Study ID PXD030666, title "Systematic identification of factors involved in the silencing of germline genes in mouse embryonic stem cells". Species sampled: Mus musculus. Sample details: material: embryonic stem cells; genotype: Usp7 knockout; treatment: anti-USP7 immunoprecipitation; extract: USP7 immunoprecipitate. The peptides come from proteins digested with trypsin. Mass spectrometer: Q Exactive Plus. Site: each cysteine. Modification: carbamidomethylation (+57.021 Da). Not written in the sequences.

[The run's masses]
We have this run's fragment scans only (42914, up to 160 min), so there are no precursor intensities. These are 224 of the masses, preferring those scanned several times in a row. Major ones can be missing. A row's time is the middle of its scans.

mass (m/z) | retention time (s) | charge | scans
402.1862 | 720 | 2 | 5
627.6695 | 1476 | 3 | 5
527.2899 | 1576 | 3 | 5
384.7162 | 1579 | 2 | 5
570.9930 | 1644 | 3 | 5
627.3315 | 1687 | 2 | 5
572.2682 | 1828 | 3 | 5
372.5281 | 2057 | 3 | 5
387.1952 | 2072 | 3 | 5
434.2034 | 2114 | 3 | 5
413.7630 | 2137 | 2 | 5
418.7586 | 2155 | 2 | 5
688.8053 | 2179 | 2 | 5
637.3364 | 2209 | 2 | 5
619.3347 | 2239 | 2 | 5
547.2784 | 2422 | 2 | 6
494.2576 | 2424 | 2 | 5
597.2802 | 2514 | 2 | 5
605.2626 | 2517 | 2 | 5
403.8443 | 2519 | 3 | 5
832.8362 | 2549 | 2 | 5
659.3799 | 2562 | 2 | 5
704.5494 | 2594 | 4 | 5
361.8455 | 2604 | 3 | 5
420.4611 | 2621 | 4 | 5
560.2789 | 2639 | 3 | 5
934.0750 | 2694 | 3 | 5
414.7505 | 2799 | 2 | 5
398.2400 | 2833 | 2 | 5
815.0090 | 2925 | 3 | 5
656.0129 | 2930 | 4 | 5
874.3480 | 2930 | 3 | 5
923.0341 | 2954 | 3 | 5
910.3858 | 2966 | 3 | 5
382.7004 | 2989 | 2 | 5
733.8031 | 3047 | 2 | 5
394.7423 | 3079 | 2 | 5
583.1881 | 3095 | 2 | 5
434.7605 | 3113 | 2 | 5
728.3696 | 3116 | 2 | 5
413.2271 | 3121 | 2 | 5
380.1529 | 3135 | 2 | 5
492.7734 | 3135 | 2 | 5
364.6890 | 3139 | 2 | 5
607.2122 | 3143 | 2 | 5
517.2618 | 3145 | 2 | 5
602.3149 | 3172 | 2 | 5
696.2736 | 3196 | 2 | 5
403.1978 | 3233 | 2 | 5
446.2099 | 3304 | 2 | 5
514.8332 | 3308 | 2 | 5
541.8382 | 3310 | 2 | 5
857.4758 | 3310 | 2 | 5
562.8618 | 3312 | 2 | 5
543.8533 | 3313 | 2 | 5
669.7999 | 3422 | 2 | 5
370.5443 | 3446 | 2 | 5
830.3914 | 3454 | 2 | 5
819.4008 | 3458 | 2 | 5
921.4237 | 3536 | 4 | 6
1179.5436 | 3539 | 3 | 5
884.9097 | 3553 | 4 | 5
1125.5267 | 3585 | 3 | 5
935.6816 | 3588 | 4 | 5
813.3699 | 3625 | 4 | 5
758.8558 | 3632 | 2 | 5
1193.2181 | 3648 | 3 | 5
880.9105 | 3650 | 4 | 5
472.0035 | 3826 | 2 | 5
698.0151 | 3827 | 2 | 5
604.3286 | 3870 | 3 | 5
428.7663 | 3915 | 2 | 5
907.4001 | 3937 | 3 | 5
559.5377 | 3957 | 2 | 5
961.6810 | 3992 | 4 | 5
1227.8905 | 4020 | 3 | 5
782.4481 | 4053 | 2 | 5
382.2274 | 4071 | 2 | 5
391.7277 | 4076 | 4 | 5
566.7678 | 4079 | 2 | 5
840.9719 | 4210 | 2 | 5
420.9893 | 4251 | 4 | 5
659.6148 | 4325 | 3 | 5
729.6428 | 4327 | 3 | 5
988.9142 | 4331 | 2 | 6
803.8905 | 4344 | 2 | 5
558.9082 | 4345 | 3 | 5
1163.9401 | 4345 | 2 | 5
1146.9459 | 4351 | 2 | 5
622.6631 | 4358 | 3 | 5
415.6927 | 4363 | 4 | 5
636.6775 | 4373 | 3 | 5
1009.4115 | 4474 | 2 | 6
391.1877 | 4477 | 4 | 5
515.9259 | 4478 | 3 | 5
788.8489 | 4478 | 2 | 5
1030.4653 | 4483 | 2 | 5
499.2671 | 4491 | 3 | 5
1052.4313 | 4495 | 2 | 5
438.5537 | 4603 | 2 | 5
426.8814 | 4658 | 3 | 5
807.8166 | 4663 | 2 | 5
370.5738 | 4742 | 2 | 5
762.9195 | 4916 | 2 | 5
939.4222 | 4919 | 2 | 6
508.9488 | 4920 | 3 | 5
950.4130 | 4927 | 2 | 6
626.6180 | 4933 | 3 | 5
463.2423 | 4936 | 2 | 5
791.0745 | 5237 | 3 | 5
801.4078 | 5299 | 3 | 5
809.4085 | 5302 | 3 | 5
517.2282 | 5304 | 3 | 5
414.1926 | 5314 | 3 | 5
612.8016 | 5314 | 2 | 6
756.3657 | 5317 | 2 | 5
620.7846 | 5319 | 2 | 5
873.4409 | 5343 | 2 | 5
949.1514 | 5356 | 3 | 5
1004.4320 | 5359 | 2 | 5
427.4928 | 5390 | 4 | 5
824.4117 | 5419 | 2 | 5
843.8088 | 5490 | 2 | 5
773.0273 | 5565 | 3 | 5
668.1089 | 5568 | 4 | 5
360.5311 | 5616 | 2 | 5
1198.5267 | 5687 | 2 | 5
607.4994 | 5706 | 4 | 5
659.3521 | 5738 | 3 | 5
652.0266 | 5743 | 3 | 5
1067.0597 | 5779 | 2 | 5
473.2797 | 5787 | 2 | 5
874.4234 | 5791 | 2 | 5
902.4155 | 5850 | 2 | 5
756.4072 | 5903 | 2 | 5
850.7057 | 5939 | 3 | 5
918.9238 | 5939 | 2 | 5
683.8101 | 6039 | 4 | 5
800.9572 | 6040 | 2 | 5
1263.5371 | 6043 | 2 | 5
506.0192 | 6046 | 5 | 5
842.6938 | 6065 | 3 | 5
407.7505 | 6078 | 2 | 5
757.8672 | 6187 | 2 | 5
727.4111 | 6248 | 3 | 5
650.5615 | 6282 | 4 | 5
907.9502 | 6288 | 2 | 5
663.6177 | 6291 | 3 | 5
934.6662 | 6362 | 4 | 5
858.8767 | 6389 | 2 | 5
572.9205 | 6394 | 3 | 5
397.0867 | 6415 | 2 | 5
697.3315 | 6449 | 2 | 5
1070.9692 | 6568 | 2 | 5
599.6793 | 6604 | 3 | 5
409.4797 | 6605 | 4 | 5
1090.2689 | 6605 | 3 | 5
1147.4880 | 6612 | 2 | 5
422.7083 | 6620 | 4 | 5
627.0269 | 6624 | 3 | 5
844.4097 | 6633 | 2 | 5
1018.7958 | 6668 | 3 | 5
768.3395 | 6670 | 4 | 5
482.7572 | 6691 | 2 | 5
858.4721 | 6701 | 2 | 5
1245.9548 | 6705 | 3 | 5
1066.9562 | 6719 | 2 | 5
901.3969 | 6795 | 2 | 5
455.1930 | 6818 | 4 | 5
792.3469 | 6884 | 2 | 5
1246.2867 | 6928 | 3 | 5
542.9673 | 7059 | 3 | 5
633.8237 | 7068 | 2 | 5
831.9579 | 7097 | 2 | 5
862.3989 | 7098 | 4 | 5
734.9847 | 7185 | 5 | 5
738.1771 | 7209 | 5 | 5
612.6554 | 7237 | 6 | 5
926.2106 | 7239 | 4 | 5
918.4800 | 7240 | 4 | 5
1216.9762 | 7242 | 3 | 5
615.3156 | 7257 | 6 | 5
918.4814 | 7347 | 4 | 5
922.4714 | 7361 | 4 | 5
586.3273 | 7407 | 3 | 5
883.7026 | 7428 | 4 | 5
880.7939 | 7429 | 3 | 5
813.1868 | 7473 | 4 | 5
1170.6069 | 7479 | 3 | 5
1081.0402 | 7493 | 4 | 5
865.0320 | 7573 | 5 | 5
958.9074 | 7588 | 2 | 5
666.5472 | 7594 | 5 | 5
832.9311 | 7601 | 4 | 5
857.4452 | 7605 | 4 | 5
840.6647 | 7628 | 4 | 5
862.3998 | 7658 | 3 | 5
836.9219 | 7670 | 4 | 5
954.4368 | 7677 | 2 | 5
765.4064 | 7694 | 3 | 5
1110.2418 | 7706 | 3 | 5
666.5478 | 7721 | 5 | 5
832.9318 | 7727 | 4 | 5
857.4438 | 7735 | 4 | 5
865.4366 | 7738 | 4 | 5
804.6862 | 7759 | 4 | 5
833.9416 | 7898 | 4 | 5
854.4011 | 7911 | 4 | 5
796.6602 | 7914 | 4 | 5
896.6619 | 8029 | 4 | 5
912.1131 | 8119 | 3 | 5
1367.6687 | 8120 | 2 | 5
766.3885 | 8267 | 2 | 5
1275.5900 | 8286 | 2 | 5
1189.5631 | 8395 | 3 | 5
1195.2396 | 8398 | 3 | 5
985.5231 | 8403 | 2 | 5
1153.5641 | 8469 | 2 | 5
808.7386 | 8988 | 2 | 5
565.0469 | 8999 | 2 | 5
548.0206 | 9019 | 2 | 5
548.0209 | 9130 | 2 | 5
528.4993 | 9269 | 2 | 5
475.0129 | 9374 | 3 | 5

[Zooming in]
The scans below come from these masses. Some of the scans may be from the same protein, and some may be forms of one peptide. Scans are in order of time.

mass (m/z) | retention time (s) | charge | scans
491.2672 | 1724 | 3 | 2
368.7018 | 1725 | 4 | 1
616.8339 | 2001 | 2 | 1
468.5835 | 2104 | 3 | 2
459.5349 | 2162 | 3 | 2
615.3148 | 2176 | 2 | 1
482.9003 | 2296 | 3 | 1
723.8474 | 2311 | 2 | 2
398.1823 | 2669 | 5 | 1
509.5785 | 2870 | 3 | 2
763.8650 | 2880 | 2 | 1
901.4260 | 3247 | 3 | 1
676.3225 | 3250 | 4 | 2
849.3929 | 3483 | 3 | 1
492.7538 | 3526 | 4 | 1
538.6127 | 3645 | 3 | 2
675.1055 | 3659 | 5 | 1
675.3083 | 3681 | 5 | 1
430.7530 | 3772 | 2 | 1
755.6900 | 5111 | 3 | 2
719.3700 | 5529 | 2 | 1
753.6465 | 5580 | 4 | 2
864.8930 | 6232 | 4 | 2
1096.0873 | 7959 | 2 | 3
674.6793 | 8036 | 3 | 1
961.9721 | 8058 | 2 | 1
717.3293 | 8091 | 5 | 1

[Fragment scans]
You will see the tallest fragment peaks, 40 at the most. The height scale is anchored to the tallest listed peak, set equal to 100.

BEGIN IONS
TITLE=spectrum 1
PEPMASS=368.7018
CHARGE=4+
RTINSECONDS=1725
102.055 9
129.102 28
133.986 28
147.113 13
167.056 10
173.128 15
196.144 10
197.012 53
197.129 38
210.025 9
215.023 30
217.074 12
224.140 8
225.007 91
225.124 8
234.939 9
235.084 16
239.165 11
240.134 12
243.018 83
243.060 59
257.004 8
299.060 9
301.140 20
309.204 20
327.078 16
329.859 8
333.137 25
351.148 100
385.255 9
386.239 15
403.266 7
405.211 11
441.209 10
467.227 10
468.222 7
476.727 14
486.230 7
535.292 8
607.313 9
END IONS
Suggested sequence: QLQDEREAVQKK (90%)
Source protein: a variant or close relative of Spectrin beta chain, non-erythrocytic 1 (Sptbn1, Q62261)
Assignments: 102.055 is Imm-E | 129.102 is y1-H2O | 147.113 is y1 | 224.140 is b2-H2O | 225.124 is b2-NH3 | 329.859 is y8³⁺ | 385.255 is y3-H2O | 386.239 is y3-NH3 | 403.266 is y3 | 441.209 is b7-H2O²⁺ | 467.227 is b4-H2O | 476.727 is b8-H2O²⁺ | 607.313 is y10-NH3²⁺

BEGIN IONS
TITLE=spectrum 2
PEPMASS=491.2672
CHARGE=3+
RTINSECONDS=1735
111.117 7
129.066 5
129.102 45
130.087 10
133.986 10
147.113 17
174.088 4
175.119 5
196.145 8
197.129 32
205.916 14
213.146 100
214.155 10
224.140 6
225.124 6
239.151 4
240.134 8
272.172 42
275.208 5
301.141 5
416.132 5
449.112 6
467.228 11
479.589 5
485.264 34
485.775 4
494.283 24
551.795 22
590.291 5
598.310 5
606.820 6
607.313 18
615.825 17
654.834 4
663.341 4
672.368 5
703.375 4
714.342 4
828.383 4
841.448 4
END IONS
Suggested sequence: QLQDEREAVQKK (99%)
Source protein: a variant or close relative of Spectrin beta chain, non-erythrocytic 1 (Sptbn1, Q62261)
Assignments: 129.102 is y1-H2O | 130.087 is y1-NH3 | 147.113 is y1 | 214.155 is a2 | 224.140 is b2-H2O | 225.124 is b2-NH3 | 275.208 is y2 | 467.228 is b4-H2O | 485.264 is p-H2O³⁺ | 485.775 is y8-NH3²⁺ | 494.283 is y8²⁺ | 551.795 is y9²⁺ | 590.291 is b10-H2O²⁺ | 606.820 is y10-H2O²⁺ | 607.313 is y10-NH3²⁺ | 615.825 is y10²⁺ | 654.834 is b11-NH3²⁺ | 663.341 is b11²⁺ | 672.368 is y11²⁺

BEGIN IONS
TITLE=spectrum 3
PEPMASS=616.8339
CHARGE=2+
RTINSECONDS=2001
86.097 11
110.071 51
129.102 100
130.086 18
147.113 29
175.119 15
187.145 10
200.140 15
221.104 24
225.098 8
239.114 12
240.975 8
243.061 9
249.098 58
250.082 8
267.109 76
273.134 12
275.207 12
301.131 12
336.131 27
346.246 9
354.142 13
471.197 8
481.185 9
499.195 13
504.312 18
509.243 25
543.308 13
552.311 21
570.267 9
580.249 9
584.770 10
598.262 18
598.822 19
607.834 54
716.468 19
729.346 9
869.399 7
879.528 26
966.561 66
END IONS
Suggested sequence: EHSYVLSAAKK (99%)
Source protein: Zinc finger protein 185 (Zfp185, G5E8W8)
Assignments: 86.097 is Imm-L/I | 110.071 is Imm-H | 129.102 is y1-H2O | 130.086 is y1-NH3 | 147.113 is y1 | 200.140 is internal AK | 225.098 is internal HS | 239.114 is a2 | 249.098 is b2-H2O | 267.109 is b2 | 275.207 is y2 | 336.131 is b3-H2O | 346.246 is y3 | 354.142 is b3 | 499.195 is b4-H2O | 504.312 is y5 | 543.308 is y10-H2O²⁺ | 552.311 is y10²⁺ | 598.262 is b5-H2O | 607.834 is p-H2O²⁺ | 716.468 is y7 | 729.346 is b6 | 879.528 is y8 | 966.561 is y9

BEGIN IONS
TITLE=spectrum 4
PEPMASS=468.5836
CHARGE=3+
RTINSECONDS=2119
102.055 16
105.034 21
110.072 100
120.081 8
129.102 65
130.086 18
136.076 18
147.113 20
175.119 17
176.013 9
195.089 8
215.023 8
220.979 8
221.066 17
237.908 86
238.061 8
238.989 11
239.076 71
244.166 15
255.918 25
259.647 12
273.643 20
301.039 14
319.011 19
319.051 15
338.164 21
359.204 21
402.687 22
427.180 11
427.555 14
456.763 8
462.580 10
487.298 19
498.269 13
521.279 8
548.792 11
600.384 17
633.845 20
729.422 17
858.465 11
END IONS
Suggested sequence: HGLTHEELKSPR (99%)
Source protein: Thyroid hormone receptor-associated protein 3 (Thrap3, Q569Z6)
Assignments: 102.055 is Imm-E | 110.072 is Imm-H | 175.119 is y1 | 195.089 is b2 | 273.643 is b5²⁺ | 338.164 is b6²⁺ | 359.204 is y3 | 402.687 is b7²⁺ | 462.580 is p-H2O³⁺ | 487.298 is y4 | 498.269 is y8²⁺ | 548.792 is y9²⁺ | 600.384 is y5 | 633.845 is y11²⁺ | 729.422 is y6 | 858.465 is y7

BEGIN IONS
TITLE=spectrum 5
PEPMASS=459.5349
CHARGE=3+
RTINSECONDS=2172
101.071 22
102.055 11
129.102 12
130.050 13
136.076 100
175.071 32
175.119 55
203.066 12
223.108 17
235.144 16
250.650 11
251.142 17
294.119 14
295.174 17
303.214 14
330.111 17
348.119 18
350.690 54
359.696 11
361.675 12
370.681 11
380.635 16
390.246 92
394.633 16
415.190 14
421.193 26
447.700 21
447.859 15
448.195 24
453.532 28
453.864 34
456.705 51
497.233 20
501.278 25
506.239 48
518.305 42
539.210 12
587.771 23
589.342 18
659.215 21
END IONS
Suggested sequence: DSSASHCGGGASRK (70%)
Source protein: Uncharacterized protein (Kif21b, Q8BIS6), if the peptide is right
Assignments: 129.102 is y1-H2O | 175.071 is a2 | 203.066 is b2 | 250.650 is y5-H2O²⁺ | 251.142 is y5-NH3²⁺ | 303.214 is y2 | 390.246 is y3 | 421.193 is y13³⁺ | 453.532 is p-H2O³⁺ | 453.864 is p-NH3³⁺ | 456.705 is y9-NH3²⁺ | 501.278 is y5-NH3 | 518.305 is y5 | 587.771 is y12²⁺

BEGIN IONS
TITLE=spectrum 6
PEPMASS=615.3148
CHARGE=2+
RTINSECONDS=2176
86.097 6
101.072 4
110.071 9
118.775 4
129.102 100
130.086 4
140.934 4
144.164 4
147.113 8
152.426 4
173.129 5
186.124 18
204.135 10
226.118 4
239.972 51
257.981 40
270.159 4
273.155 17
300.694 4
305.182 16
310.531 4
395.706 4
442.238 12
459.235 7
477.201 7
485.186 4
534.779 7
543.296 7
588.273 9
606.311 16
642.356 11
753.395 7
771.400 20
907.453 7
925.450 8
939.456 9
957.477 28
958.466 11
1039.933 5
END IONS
Suggested sequence: SGKWESLHTGK (99%)
Source protein: Thyroid hormone receptor-associated protein 3 (Thrap3, Q569Z6)
Assignments: 86.097 is Imm-L/I | 110.071 is Imm-H | 129.102 is y1-H2O | 130.086 is y1-NH3 | 147.113 is y1 | 186.124 is y2-H2O | 204.135 is y2 | 273.155 is b3 | 305.182 is y3 | 442.238 is y4 | 459.235 is b4 | 534.779 is y9-NH3²⁺ | 543.296 is y9²⁺ | 588.273 is b5 | 606.311 is p-H2O²⁺ | 642.356 is y6 | 753.395 is y7-H2O | 771.400 is y7 | 907.453 is b8-H2O | 925.450 is b8 | 939.456 is y8-H2O | 957.477 is y8

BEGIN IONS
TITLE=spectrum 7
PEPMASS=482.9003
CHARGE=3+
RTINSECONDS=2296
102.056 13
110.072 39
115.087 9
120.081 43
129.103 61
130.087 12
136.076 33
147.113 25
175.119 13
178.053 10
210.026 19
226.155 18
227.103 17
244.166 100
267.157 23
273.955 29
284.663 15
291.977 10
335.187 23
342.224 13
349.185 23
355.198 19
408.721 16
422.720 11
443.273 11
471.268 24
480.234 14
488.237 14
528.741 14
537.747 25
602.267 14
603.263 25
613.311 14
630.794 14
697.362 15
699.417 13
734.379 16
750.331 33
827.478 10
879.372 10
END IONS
Suggested sequence: GRKEPEFDDEPK (99%)
Source protein: Thyroid hormone receptor-associated protein 3 (Thrap3, Q569Z6)
Assignments: 102.056 is Imm-E | 120.081 is Imm-F | 129.103 is y1-H2O | 130.087 is y1-NH3 | 147.113 is y1 | 226.155 is y2-H2O | 227.103 is internal EP | 244.166 is y2 | 284.663 is b5²⁺ | 342.224 is b3 | 349.185 is b6²⁺ | 355.198 is y3-H2O | 422.720 is b7²⁺ | 443.273 is a4 | 471.268 is b4 | 480.234 is b8²⁺ | 488.237 is y4 | 528.741 is b9-H2O²⁺ | 537.747 is b9²⁺ | 602.267 is b10²⁺ | 603.263 is y5 | 697.362 is b6 | 750.331 is y6 | 879.372 is y7

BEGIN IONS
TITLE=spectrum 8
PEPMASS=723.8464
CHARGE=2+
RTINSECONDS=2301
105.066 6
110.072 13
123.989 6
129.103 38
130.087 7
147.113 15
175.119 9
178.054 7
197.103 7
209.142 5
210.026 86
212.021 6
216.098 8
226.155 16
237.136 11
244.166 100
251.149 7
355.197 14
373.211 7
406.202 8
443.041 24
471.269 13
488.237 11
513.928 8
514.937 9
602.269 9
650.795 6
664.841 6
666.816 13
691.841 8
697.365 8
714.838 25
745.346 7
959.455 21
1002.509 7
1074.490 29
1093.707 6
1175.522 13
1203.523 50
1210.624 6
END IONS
The same neutral mass as scan 7, at another charge and at about the same time. Recurring here: scan 7's b4, b6, b10²⁺, y1, y2 and y4.
Suggested sequence: GRKEPEFDDEPK (99%)
Source protein: Thyroid hormone receptor-associated protein 3 (Thrap3, Q569Z6)
Assignments: 129.103 is y1-H2O | 130.087 is y1-NH3 | 147.113 is y1 | 197.103 is b2-NH3 | 226.155 is y2-H2O | 244.166 is y2 | 355.197 is y3-H2O | 373.211 is y3 | 471.269 is b4 | 488.237 is y4 | 602.269 is b10²⁺ | 650.795 is b11²⁺ | 697.365 is b6 | 714.838 is p-H2O²⁺ | 959.455 is b8 | 1074.490 is b9 | 1203.523 is b10

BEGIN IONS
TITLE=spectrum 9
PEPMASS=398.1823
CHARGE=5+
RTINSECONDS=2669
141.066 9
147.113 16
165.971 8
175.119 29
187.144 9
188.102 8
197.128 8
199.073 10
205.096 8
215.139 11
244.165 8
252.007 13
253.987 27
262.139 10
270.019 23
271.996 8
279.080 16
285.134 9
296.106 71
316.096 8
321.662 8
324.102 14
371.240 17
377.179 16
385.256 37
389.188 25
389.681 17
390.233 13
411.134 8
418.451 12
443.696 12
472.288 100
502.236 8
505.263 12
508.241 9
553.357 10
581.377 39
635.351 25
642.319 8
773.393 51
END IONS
Suggested sequence: MADFHKEELDEHDKDK (90%)
Source protein: Thyroid hormone receptor-associated protein 3 (Thrap3, Q569Z6)
Assignments: 147.113 is y1 | 262.139 is y2 | 321.662 is y5²⁺ | 377.179 is y6-H2O²⁺ | 390.233 is y3 | 443.696 is y7²⁺ | 505.263 is y4 | 508.241 is y12³⁺ | 642.319 is y5

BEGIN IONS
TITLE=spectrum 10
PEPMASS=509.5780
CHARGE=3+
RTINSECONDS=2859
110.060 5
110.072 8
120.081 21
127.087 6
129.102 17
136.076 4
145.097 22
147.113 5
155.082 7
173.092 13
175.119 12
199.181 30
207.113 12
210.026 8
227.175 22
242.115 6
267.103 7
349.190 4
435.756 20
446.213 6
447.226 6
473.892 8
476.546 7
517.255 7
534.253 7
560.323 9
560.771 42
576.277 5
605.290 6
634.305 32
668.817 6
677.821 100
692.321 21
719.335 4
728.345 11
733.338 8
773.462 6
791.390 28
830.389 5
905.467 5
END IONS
Suggested sequence: ATSFSSVRDESNAR (99%)
Source protein: Zinc finger protein 185 (Zfp185, G5E8W8)
Assignments: 120.081 is Imm-F | 145.097 is a2 | 155.082 is b2-H2O | 173.092 is b2 | 175.119 is y1 | 242.115 is b3-H2O | 517.255 is y9²⁺ | 560.771 is y10²⁺ | 576.277 is y5 | 634.305 is y11²⁺ | 668.817 is y12-H2O²⁺ | 677.821 is y12²⁺ | 719.335 is y13-H2O²⁺ | 728.345 is y13²⁺

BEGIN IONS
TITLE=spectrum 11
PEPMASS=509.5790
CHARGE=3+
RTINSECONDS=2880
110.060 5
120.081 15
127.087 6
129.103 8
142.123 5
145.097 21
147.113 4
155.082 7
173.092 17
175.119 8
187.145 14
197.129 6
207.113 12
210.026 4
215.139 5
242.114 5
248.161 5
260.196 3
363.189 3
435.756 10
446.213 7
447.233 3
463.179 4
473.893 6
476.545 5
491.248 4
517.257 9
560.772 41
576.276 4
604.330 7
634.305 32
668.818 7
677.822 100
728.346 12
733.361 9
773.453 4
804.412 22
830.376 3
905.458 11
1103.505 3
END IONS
Same precursor as scan 10 and at about the same time. Recurring here: that scan's b2, y1, y5, y9²⁺, y10²⁺, y11²⁺, y12²⁺ and y13²⁺.
Suggested sequence: ATSFSSVRDESNAR (99%)
Source protein: Zinc finger protein 185 (Zfp185, G5E8W8)
Assignments: 120.081 is Imm-F | 145.097 is a2 | 155.082 is b2-H2O | 173.092 is b2 | 175.119 is y1 | 242.114 is b3-H2O | 447.233 is y4 | 517.257 is y9²⁺ | 560.772 is y10²⁺ | 576.276 is y5 | 634.305 is y11²⁺ | 668.818 is y12-H2O²⁺ | 677.822 is y12²⁺ | 728.346 is y13²⁺ | 830.376 is y7-NH3 | 1103.505 is y10-NH3
Likely co-fragmented peptide: LTAELQDTK (2+, m/z 509.78): 147.113 is y1 | 215.139 is b2 | 248.161 is y2 | 363.189 is y3 | 491.248 is y4 | 604.330 is y5 | 804.412 is y7 | 905.458 is y8

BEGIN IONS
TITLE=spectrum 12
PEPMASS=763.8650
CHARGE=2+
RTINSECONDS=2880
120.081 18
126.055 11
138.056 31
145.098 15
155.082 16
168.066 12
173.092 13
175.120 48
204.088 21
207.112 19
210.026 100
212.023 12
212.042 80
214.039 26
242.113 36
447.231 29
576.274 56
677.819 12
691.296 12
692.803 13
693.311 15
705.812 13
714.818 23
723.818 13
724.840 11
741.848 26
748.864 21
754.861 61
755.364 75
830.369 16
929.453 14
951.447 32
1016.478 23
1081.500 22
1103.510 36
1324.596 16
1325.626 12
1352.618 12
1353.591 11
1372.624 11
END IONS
The same neutral mass as scan 11, in a different charge state and at about the same time. Shared peaks include scan 11's b2, y1, y4, y5 and y12²⁺.
Suggested sequence: ATSFSSVRDESNAR (90%)
Source protein: Zinc finger protein 185 (Zfp185, G5E8W8)
Assignments: 120.081 is Imm-F | 145.098 is a2 | 155.082 is b2-H2O | 173.092 is b2 | 175.120 is y1 | 242.113 is b3-H2O | 447.231 is y4 | 576.274 is y5 | 677.819 is y12²⁺ | 691.296 is y6 | 754.861 is p-H2O²⁺ | 755.364 is p-NH3²⁺ | 830.369 is y7-NH3 | 929.453 is y8-NH3 | 951.447 is b9 | 1016.478 is y9-NH3 | 1103.510 is y10-NH3 | 1352.618 is b13

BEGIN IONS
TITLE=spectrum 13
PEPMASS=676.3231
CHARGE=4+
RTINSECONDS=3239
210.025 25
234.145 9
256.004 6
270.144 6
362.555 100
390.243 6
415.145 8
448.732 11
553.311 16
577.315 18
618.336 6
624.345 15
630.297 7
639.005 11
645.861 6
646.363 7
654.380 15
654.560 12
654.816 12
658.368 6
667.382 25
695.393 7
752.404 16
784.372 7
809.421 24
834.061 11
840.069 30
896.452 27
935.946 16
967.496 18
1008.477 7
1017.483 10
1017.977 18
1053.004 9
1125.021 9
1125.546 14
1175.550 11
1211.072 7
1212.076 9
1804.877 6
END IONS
Suggested sequence: SPPATGSAYGSSQKEESAASGGAAYSKR (99%)
Source protein: Thyroid hormone receptor-associated protein 3 (Thrap3, Q569Z6)
Assignments: 270.144 is internal PAT | 390.243 is y3 | 448.732 is y9²⁺ | 553.311 is y4 | 624.345 is y5 | 630.297 is y26⁴⁺ | 654.560 is y27⁴⁺ | 654.816 is y27⁴⁺ M+1 | 695.393 is y6 | 752.404 is y7 | 809.421 is y8 | 840.069 is y26³⁺ | 896.452 is y9 | 935.946 is y19²⁺ | 967.496 is y10 | 1008.477 is y20-H2O²⁺ | 1017.483 is y20²⁺ | 1017.977 is y20²⁺ M+1 | 1053.004 is y21²⁺ | 1125.021 is y23²⁺ | 1125.546 is y12 | 1175.550 is y24²⁺ | 1211.072 is y25²⁺

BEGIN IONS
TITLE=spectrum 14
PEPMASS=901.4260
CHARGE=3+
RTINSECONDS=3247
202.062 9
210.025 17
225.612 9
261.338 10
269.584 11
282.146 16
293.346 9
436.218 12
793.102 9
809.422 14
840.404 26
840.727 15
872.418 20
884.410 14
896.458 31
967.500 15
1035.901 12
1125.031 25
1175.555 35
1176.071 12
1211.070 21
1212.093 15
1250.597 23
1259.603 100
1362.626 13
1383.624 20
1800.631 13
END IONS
The same neutral mass as scan 13, at another charge and at about the same time. Recurring here: scan 13's y8, y9, y10, y23²⁺, y24²⁺ and y25²⁺.
Suggested sequence: SPPATGSAYGSSQKEESAASGGAAYSKR (90%)
Source protein: Thyroid hormone receptor-associated protein 3 (Thrap3, Q569Z6)
Assignments: 282.146 is b3 | 436.218 is b5-H2O | 809.422 is y8 | 872.418 is y27³⁺ | 896.458 is y9 | 967.500 is y10 | 1125.031 is y23²⁺ | 1175.555 is y24²⁺ | 1211.070 is y25²⁺ | 1250.597 is y26-H2O²⁺ | 1259.603 is y26²⁺

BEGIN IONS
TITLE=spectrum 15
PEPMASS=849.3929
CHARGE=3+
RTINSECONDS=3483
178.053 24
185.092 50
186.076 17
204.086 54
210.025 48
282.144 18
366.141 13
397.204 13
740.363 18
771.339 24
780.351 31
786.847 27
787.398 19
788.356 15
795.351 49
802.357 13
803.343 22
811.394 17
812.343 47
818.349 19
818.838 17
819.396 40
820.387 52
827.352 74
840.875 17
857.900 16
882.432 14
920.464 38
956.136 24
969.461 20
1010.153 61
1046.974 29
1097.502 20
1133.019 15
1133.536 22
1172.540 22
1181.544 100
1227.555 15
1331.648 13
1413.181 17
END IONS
Compared with scan 14, this peptide measures about 156.10 Da lighter. Recurring here: scan 14's b3. Moved by the same mass, divided by the ion's charge: that scan's y9 to 740.363 (y8 here), y10 to 811.394 (y9 here), y23²⁺ to 1046.974 (y22²⁺ here), y24²⁺ to 1097.502 (y23²⁺ here), y25²⁺ to 1133.019 (y24²⁺ here).
Suggested sequence: SPPATGSAYGSSQKEESAASGGAAYSK (90%)
Source protein: Thyroid hormone receptor-associated protein 3 (Thrap3, Q569Z6)
Assignments: 185.092 is b2 | 282.144 is b3 | 397.204 is y3 | 740.363 is y8 | 780.351 is b16-H2O²⁺ | 811.394 is y9 | 820.387 is y17-H2O²⁺ | 857.900 is y18²⁺ | 882.432 is y10 | 969.461 is y11 | 1046.974 is y22²⁺ | 1097.502 is y23²⁺ | 1133.019 is y24²⁺ | 1172.540 is y25-H2O²⁺ | 1181.544 is y25²⁺ | 1227.555 is y13

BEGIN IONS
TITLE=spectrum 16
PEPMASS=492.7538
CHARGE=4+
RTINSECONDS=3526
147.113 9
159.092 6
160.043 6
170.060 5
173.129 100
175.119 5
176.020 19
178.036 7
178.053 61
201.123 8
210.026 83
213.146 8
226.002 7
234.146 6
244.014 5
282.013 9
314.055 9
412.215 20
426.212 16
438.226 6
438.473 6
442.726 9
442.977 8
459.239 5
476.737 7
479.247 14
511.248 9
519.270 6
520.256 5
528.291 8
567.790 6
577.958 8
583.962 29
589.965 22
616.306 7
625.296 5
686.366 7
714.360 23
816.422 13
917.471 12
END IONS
Suggested sequence: SLPDRTPFHTSLHSGTSK (90%)
Source protein: Dematin (Dmtn, Q9WV69)
Assignments: 147.113 is y1 | 173.129 is a2 | 201.123 is b2 | 234.146 is y2 | 442.726 is y16⁴⁺ | 442.977 is y16⁴⁺ M+1 | 459.239 is y9²⁺ | 479.247 is y5 | 519.270 is y14³⁺ | 567.790 is b10-H2O²⁺ | 589.965 is y16³⁺ | 616.306 is y6 | 714.360 is internal PDRTPF | 816.422 is y8 | 917.471 is y9

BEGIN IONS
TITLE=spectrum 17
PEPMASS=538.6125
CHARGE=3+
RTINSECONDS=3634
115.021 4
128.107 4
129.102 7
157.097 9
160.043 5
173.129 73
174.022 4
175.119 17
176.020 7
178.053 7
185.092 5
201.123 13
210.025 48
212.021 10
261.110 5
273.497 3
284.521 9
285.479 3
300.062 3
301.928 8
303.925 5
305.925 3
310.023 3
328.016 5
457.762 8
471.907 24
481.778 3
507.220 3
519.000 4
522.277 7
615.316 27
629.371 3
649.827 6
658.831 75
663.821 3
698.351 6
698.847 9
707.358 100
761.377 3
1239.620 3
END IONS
Suggested sequence: TVPSGEEERNNILR (99%)
Source protein: Zinc finger protein 185 (Zfp185, G5E8W8)
Assignments: 157.097 is internal PS-CO | 173.129 is a2 | 175.119 is y1 | 185.092 is internal PS | 201.123 is b2 | 457.762 is y7²⁺ | 471.907 is y12³⁺ | 615.316 is y10²⁺ | 629.371 is y5 | 649.827 is y11-H2O²⁺ | 658.831 is y11²⁺ | 663.821 is b12²⁺ | 698.351 is y12-H2O²⁺ | 698.847 is y12-NH3²⁺ | 707.358 is y12²⁺

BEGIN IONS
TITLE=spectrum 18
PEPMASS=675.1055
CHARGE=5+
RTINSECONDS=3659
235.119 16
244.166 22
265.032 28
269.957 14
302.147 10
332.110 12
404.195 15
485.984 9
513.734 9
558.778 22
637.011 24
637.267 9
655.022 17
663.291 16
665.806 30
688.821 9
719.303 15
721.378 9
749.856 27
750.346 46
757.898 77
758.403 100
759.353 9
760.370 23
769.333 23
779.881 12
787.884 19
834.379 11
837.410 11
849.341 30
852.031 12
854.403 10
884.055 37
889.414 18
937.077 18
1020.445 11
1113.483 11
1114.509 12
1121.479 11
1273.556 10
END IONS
Suggested sequence: KAPHEGTPSERPTEGVCTYCSHEIQDCPK as its M+1 isotope (90%)
Source protein: Zinc finger protein 185 (Zfp185, G5E8W8)
Assignments: 244.166 is y2 | 302.147 is b6-NH3²⁺ | 404.195 is y3 | 513.734 is y8²⁺ | 637.267 is y10²⁺ | 760.370 is y6 | 769.333 is y12²⁺ | 787.884 is b15²⁺ | 837.410 is b16²⁺ | 849.341 is y13²⁺ | 884.055 is y22³⁺ | 889.414 is y7 | 1113.483 is y9

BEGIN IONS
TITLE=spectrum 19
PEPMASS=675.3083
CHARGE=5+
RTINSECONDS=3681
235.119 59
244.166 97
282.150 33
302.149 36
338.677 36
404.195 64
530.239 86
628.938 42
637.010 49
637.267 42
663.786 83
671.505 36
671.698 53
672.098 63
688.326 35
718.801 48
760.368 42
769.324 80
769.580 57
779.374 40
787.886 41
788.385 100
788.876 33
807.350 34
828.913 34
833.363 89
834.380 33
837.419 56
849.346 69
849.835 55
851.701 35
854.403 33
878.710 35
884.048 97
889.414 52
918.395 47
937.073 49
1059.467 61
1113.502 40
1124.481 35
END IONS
Suggested sequence: KAPHEGTPSERPTEGVCTYCSHEIQDCPK as its M+2 isotope (90%)
Source protein: Zinc finger protein 185 (Zfp185, G5E8W8)
Assignments: 235.119 is internal PH | 244.166 is y2 | 282.150 is b5²⁺ | 302.149 is b6-NH3²⁺ | 404.195 is y3 | 637.267 is y10²⁺ | 671.505 is p-NH3⁵⁺ | 718.801 is y11²⁺ | 760.368 is y6 | 769.324 is y12²⁺ | 779.374 is b15-NH3²⁺ | 787.886 is b15²⁺ | 788.385 is b15²⁺ M+1 | 828.913 is b16-NH3²⁺ | 837.419 is b16²⁺ | 849.346 is y13²⁺ | 851.701 is y21³⁺ | 884.048 is y22³⁺ | 889.414 is y7 | 918.395 is y15-H2O²⁺ | 1113.502 is y9

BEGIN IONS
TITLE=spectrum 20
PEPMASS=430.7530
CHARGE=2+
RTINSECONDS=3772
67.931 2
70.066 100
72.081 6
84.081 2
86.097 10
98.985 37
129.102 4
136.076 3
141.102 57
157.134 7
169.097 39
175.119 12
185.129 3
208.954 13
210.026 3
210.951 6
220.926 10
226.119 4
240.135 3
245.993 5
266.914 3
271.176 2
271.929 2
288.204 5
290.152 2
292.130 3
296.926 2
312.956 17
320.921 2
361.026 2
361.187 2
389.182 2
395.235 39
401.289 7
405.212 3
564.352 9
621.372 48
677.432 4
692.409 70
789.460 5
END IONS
Suggested sequence: APAGYIIR (99%)
Source protein: Zinc finger protein 185 (Zfp185, G5E8W8)
Assignments: 70.066 is Imm-P | 86.097 is Imm-L/I | 136.076 is Imm-Y | 141.102 is a2 | 169.097 is b2 | 175.119 is y1 | 226.119 is internal PAG | 240.135 is b3 | 271.176 is y2-NH3 | 288.204 is y2 | 292.130 is internal AGY | 389.182 is internal PAGY | 395.235 is y7²⁺ | 401.289 is y3 | 405.212 is internal AGYI | 564.352 is y4 | 621.372 is y5 | 692.409 is y6 | 789.460 is y7

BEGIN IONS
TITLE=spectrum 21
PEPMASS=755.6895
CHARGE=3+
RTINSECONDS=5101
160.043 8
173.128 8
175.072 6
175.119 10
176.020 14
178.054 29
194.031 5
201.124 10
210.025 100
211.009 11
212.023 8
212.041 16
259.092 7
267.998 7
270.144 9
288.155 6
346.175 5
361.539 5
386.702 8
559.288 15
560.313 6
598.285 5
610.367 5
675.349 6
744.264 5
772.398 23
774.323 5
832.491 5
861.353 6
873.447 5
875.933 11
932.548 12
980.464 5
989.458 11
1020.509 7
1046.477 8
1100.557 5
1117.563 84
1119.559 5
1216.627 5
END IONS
Suggested sequence: SSISGTEEEEVPFTPDEQKR (99%)
Source protein: Zinc finger protein 185 (Zfp185, G5E8W8)
Assignments: 173.128 is internal SI-CO | 175.072 is b2 | 175.119 is y1 | 201.124 is internal SI | 259.092 is internal EE | 270.144 is b3-H2O | 288.155 is b3 | 346.175 is internal PFT | 386.702 is y6²⁺ | 559.288 is y9²⁺ | 560.313 is y4 | 598.285 is internal PDEQK | 675.349 is y5 | 772.398 is y6 | 873.447 is y7 | 980.464 is y17-H2O²⁺ | 989.458 is y17²⁺ | 1020.509 is y8 | 1100.557 is y9-NH3 | 1117.563 is y9 | 1216.627 is y10

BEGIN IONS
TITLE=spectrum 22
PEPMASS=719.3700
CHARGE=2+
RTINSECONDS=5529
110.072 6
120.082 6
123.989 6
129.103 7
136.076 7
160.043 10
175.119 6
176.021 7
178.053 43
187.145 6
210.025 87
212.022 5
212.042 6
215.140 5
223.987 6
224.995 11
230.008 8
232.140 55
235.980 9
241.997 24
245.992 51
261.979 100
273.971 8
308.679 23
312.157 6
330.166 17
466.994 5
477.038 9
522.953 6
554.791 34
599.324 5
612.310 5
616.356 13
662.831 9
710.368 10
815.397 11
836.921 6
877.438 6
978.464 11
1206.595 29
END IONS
Suggested sequence: ITDLYTDLRDGR (99%)
Source protein: Spectrin beta chain, non-erythrocytic 1 (Sptbn1, Q62261)
Assignments: 136.076 is Imm-Y | 175.119 is y1 | 187.145 is a2 | 215.140 is b2 | 232.140 is y2 | 312.157 is b3-H2O | 330.166 is b3 | 554.791 is y9²⁺ | 599.324 is y5-NH3 | 612.310 is y10²⁺ | 616.356 is y5 | 662.831 is y11²⁺ | 710.368 is p-H2O²⁺ | 815.397 is y7-NH3 | 978.464 is y8-NH3 | 1206.595 is b10

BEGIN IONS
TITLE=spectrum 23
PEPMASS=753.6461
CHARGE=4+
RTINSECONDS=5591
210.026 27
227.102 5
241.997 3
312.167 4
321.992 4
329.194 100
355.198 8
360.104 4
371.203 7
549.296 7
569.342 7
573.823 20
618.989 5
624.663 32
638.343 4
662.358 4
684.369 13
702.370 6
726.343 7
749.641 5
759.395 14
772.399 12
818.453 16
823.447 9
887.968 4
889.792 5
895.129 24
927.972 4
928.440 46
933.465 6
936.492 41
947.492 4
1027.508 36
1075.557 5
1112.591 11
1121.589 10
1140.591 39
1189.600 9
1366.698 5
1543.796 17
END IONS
Suggested sequence: RVDVVDEDVLPEKNQEPPALARPDPGR (99%)
Source protein: Zinc finger protein 185 (Zfp185, G5E8W8)
Assignments: 227.102 is internal PE | 312.167 is y3-NH3 | 329.194 is y3 | 355.198 is internal PEK | 360.104 is internal DED | 371.203 is b3 | 549.296 is y15³⁺ | 569.342 is b5 | 573.823 is y11²⁺ | 624.663 is y17³⁺ | 638.343 is y12²⁺ | 662.358 is y18³⁺ | 684.369 is b6 | 702.370 is y13²⁺ | 726.343 is internal PEKNQE | 759.395 is y14²⁺ | 772.399 is b21³⁺ | 823.447 is y15²⁺ | 887.968 is y16²⁺ | 895.129 is b24³⁺ | 927.972 is y17-NH3²⁺ | 928.440 is b8 | 933.465 is b16²⁺ | 936.492 is y17²⁺ | 1027.508 is b9 | 1112.591 is a10 | 1140.591 is b10 | 1366.698 is b12

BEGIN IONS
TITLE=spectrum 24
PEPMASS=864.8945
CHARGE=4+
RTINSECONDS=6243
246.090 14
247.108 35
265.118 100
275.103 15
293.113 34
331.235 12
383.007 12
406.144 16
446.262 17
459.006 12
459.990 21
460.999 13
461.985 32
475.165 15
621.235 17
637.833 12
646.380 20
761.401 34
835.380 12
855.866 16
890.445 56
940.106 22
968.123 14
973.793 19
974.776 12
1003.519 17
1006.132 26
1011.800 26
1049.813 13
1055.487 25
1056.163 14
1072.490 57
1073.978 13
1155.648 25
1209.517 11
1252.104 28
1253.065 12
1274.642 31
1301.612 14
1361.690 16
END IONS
Suggested sequence: EYMNTSEVSSGKPVSSHCDSPSSIEDSLDLAK (90%)
Source protein: Zinc finger protein 185 (Zfp185, G5E8W8)
Assignments: 246.090 is internal MN | 265.118 is a2 | 275.103 is b2-H2O | 293.113 is b2 | 331.235 is y3 | 406.144 is b3-H2O | 446.262 is y4 | 621.235 is b5-H2O | 637.833 is y12²⁺ | 646.380 is y6 | 761.401 is y7 | 890.445 is y8 | 940.106 is y27³⁺ | 973.793 is y28³⁺ | 1003.519 is y9 | 1011.800 is y29³⁺ | 1055.487 is y30³⁺ | 1072.490 is y20²⁺ | 1252.104 is y24²⁺ | 1274.642 is y12 | 1301.612 is y25²⁺ | 1361.690 is y13

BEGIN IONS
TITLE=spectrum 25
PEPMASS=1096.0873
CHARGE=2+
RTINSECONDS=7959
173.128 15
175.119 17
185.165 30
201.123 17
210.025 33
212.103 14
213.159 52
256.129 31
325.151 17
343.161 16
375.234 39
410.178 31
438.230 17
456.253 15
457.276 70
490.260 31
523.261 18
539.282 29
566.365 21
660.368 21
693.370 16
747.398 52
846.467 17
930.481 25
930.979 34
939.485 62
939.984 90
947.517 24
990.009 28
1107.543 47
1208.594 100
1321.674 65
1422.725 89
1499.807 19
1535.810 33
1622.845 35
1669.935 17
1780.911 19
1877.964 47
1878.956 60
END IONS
Suggested sequence: no confident match

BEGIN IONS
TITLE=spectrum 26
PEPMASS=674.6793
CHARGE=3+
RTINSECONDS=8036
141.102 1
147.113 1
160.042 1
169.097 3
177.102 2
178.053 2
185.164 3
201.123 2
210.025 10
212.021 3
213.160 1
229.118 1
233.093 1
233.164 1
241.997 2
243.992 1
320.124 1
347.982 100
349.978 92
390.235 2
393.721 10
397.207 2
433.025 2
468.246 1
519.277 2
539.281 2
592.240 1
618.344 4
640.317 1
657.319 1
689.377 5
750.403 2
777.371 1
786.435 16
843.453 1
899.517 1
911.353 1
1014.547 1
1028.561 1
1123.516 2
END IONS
Suggested sequence: LVSQDNFGFDLPAVEAATK (99%)
Source protein: Spectrin beta chain, non-erythrocytic 1 (Sptbn1, Q62261)
Assignments: 147.113 is y1 | 185.164 is a2 | 213.160 is b2 | 390.235 is y4 | 393.721 is y8²⁺ | 519.277 is y5 | 618.344 is y6 | 657.319 is b6 | 689.377 is y7 | 786.435 is y8 | 899.517 is y9 | 1014.547 is y10

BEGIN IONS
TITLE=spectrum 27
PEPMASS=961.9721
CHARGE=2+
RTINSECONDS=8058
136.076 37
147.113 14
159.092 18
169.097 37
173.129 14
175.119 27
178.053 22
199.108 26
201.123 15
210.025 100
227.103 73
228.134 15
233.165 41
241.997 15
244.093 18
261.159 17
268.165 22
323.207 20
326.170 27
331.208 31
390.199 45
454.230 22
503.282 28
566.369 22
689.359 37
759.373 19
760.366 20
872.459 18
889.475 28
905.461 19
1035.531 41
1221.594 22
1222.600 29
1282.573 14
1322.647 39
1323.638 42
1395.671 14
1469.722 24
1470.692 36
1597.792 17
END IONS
Suggested sequence: FLQDCQELSLWINEK (90%)
Source protein: Spectrin beta chain, non-erythrocytic 1 (Sptbn1, Q62261)
Assignments: 147.113 is y1 | 159.092 is Imm-W | 233.165 is a2 | 261.159 is b2 | 390.199 is y3 | 503.282 is y4 | 689.359 is y5 | 872.459 is y7-NH3 | 889.475 is y7

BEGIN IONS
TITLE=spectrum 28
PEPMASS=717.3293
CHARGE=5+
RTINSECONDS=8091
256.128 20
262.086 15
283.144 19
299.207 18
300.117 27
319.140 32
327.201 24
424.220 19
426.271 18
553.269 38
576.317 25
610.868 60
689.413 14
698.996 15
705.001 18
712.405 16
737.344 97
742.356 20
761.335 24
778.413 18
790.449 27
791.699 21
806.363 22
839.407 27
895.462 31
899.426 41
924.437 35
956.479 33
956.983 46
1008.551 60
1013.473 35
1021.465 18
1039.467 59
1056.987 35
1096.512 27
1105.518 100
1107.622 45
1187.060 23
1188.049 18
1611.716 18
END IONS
Suggested sequence: SVSLTCMINGFYPSDISVEWEKN[Deamidated]GKAEDNYK (90%)
Assignments: 256.128 is b3-H2O | 262.086 is internal TC | 300.117 is internal PSD | 319.140 is internal NGF | 424.220 is y3 | 705.001 is y18³⁺ | 737.344 is y19³⁺ | 761.335 is b7-H2O | 791.699 is y20³⁺ | 806.363 is y13²⁺ | 899.426 is y15²⁺ | 924.437 is y8 | 1013.473 is y17²⁺ | 1021.465 is y9-H2O | 1039.467 is y9 | 1056.987 is y18²⁺ | 1096.512 is y19-H2O²⁺ | 1105.518 is y19²⁺ | 1187.060 is y20²⁺ | 1611.716 is y13

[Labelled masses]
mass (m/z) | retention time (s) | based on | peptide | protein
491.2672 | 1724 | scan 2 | QLQDEREAVQKK | a variant or close relative of Sptbn1
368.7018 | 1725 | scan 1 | QLQDEREAVQKK | a variant or close relative of Sptbn1
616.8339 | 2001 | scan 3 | EHSYVLSAAKK | Zfp185
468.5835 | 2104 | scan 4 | HGLTHEELKSPR | Thrap3
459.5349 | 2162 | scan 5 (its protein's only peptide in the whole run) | DSSASHCGGGASRK (uncertain) | Kif21b, if the peptide is right (rests on one peptide)
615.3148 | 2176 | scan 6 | SGKWESLHTGK | Thrap3
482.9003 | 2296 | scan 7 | GRKEPEFDDEPK | Thrap3
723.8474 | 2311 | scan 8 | GRKEPEFDDEPK | Thrap3
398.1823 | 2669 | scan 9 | MADFHKEELDEHDKDK | Thrap3
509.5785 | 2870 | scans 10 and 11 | ATSFSSVRDESNAR | Zfp185
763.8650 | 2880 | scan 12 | ATSFSSVRDESNAR | Zfp185
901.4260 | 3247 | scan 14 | SPPATGSAYGSSQKEESAASGGAAYSKR | Thrap3
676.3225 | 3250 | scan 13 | SPPATGSAYGSSQKEESAASGGAAYSKR | Thrap3
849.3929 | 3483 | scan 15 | SPPATGSAYGSSQKEESAASGGAAYSK | Thrap3
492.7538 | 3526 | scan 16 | SLPDRTPFHTSLHSGTSK | Dmtn
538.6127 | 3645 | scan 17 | TVPSGEEERNNILR | Zfp185
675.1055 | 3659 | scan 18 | KAPHEGTPSERPTEGVCTYCSHEIQDCPK as its M+1 isotope | Zfp185
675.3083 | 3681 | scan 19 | KAPHEGTPSERPTEGVCTYCSHEIQDCPK as its M+2 isotope | Zfp185
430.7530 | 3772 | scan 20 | APAGYIIR | Zfp185
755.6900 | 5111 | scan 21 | SSISGTEEEEVPFTPDEQKR | Zfp185
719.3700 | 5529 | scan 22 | ITDLYTDLRDGR | Sptbn1
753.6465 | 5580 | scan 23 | RVDVVDEDVLPEKNQEPPALARPDPGR | Zfp185
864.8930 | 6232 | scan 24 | EYMNTSEVSSGKPVSSHCDSPSSIEDSLDLAK | Zfp185
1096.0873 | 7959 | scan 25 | unassigned | -
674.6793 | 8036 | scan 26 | LVSQDNFGFDLPAVEAATK | Sptbn1
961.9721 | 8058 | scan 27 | FLQDCQELSLWINEK | Sptbn1
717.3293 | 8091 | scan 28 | SVSLTCMINGFYPSDISVEWEKN[Deamidated]GKAEDNYK | -

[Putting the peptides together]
- Scans 1, 2, 22, 26 and 27: 4 peptides of Spectrin beta chain, non-erythrocytic 1 (Sptbn1, Q62261) or of its close relatives.
- Scans 3, 10, 11, 12, 17, 18, 19, 20, 21, 23 and 24: 8 peptides of Zinc finger protein 185 (Zfp185, G5E8W8). These scans cover residues 14-27, 62-75, 81-88, 151-170, 186-196, 213-239 and 378-438 of its 486 residues.
- Scans 4, 6, 7, 8, 9, 13, 14 and 15: 6 peptides of Thyroid hormone receptor-associated protein 3 (Thrap3, Q569Z6). These scans cover residues 320-347, 419-434, 437-448, 466-476 and 686-697 of its 951 residues.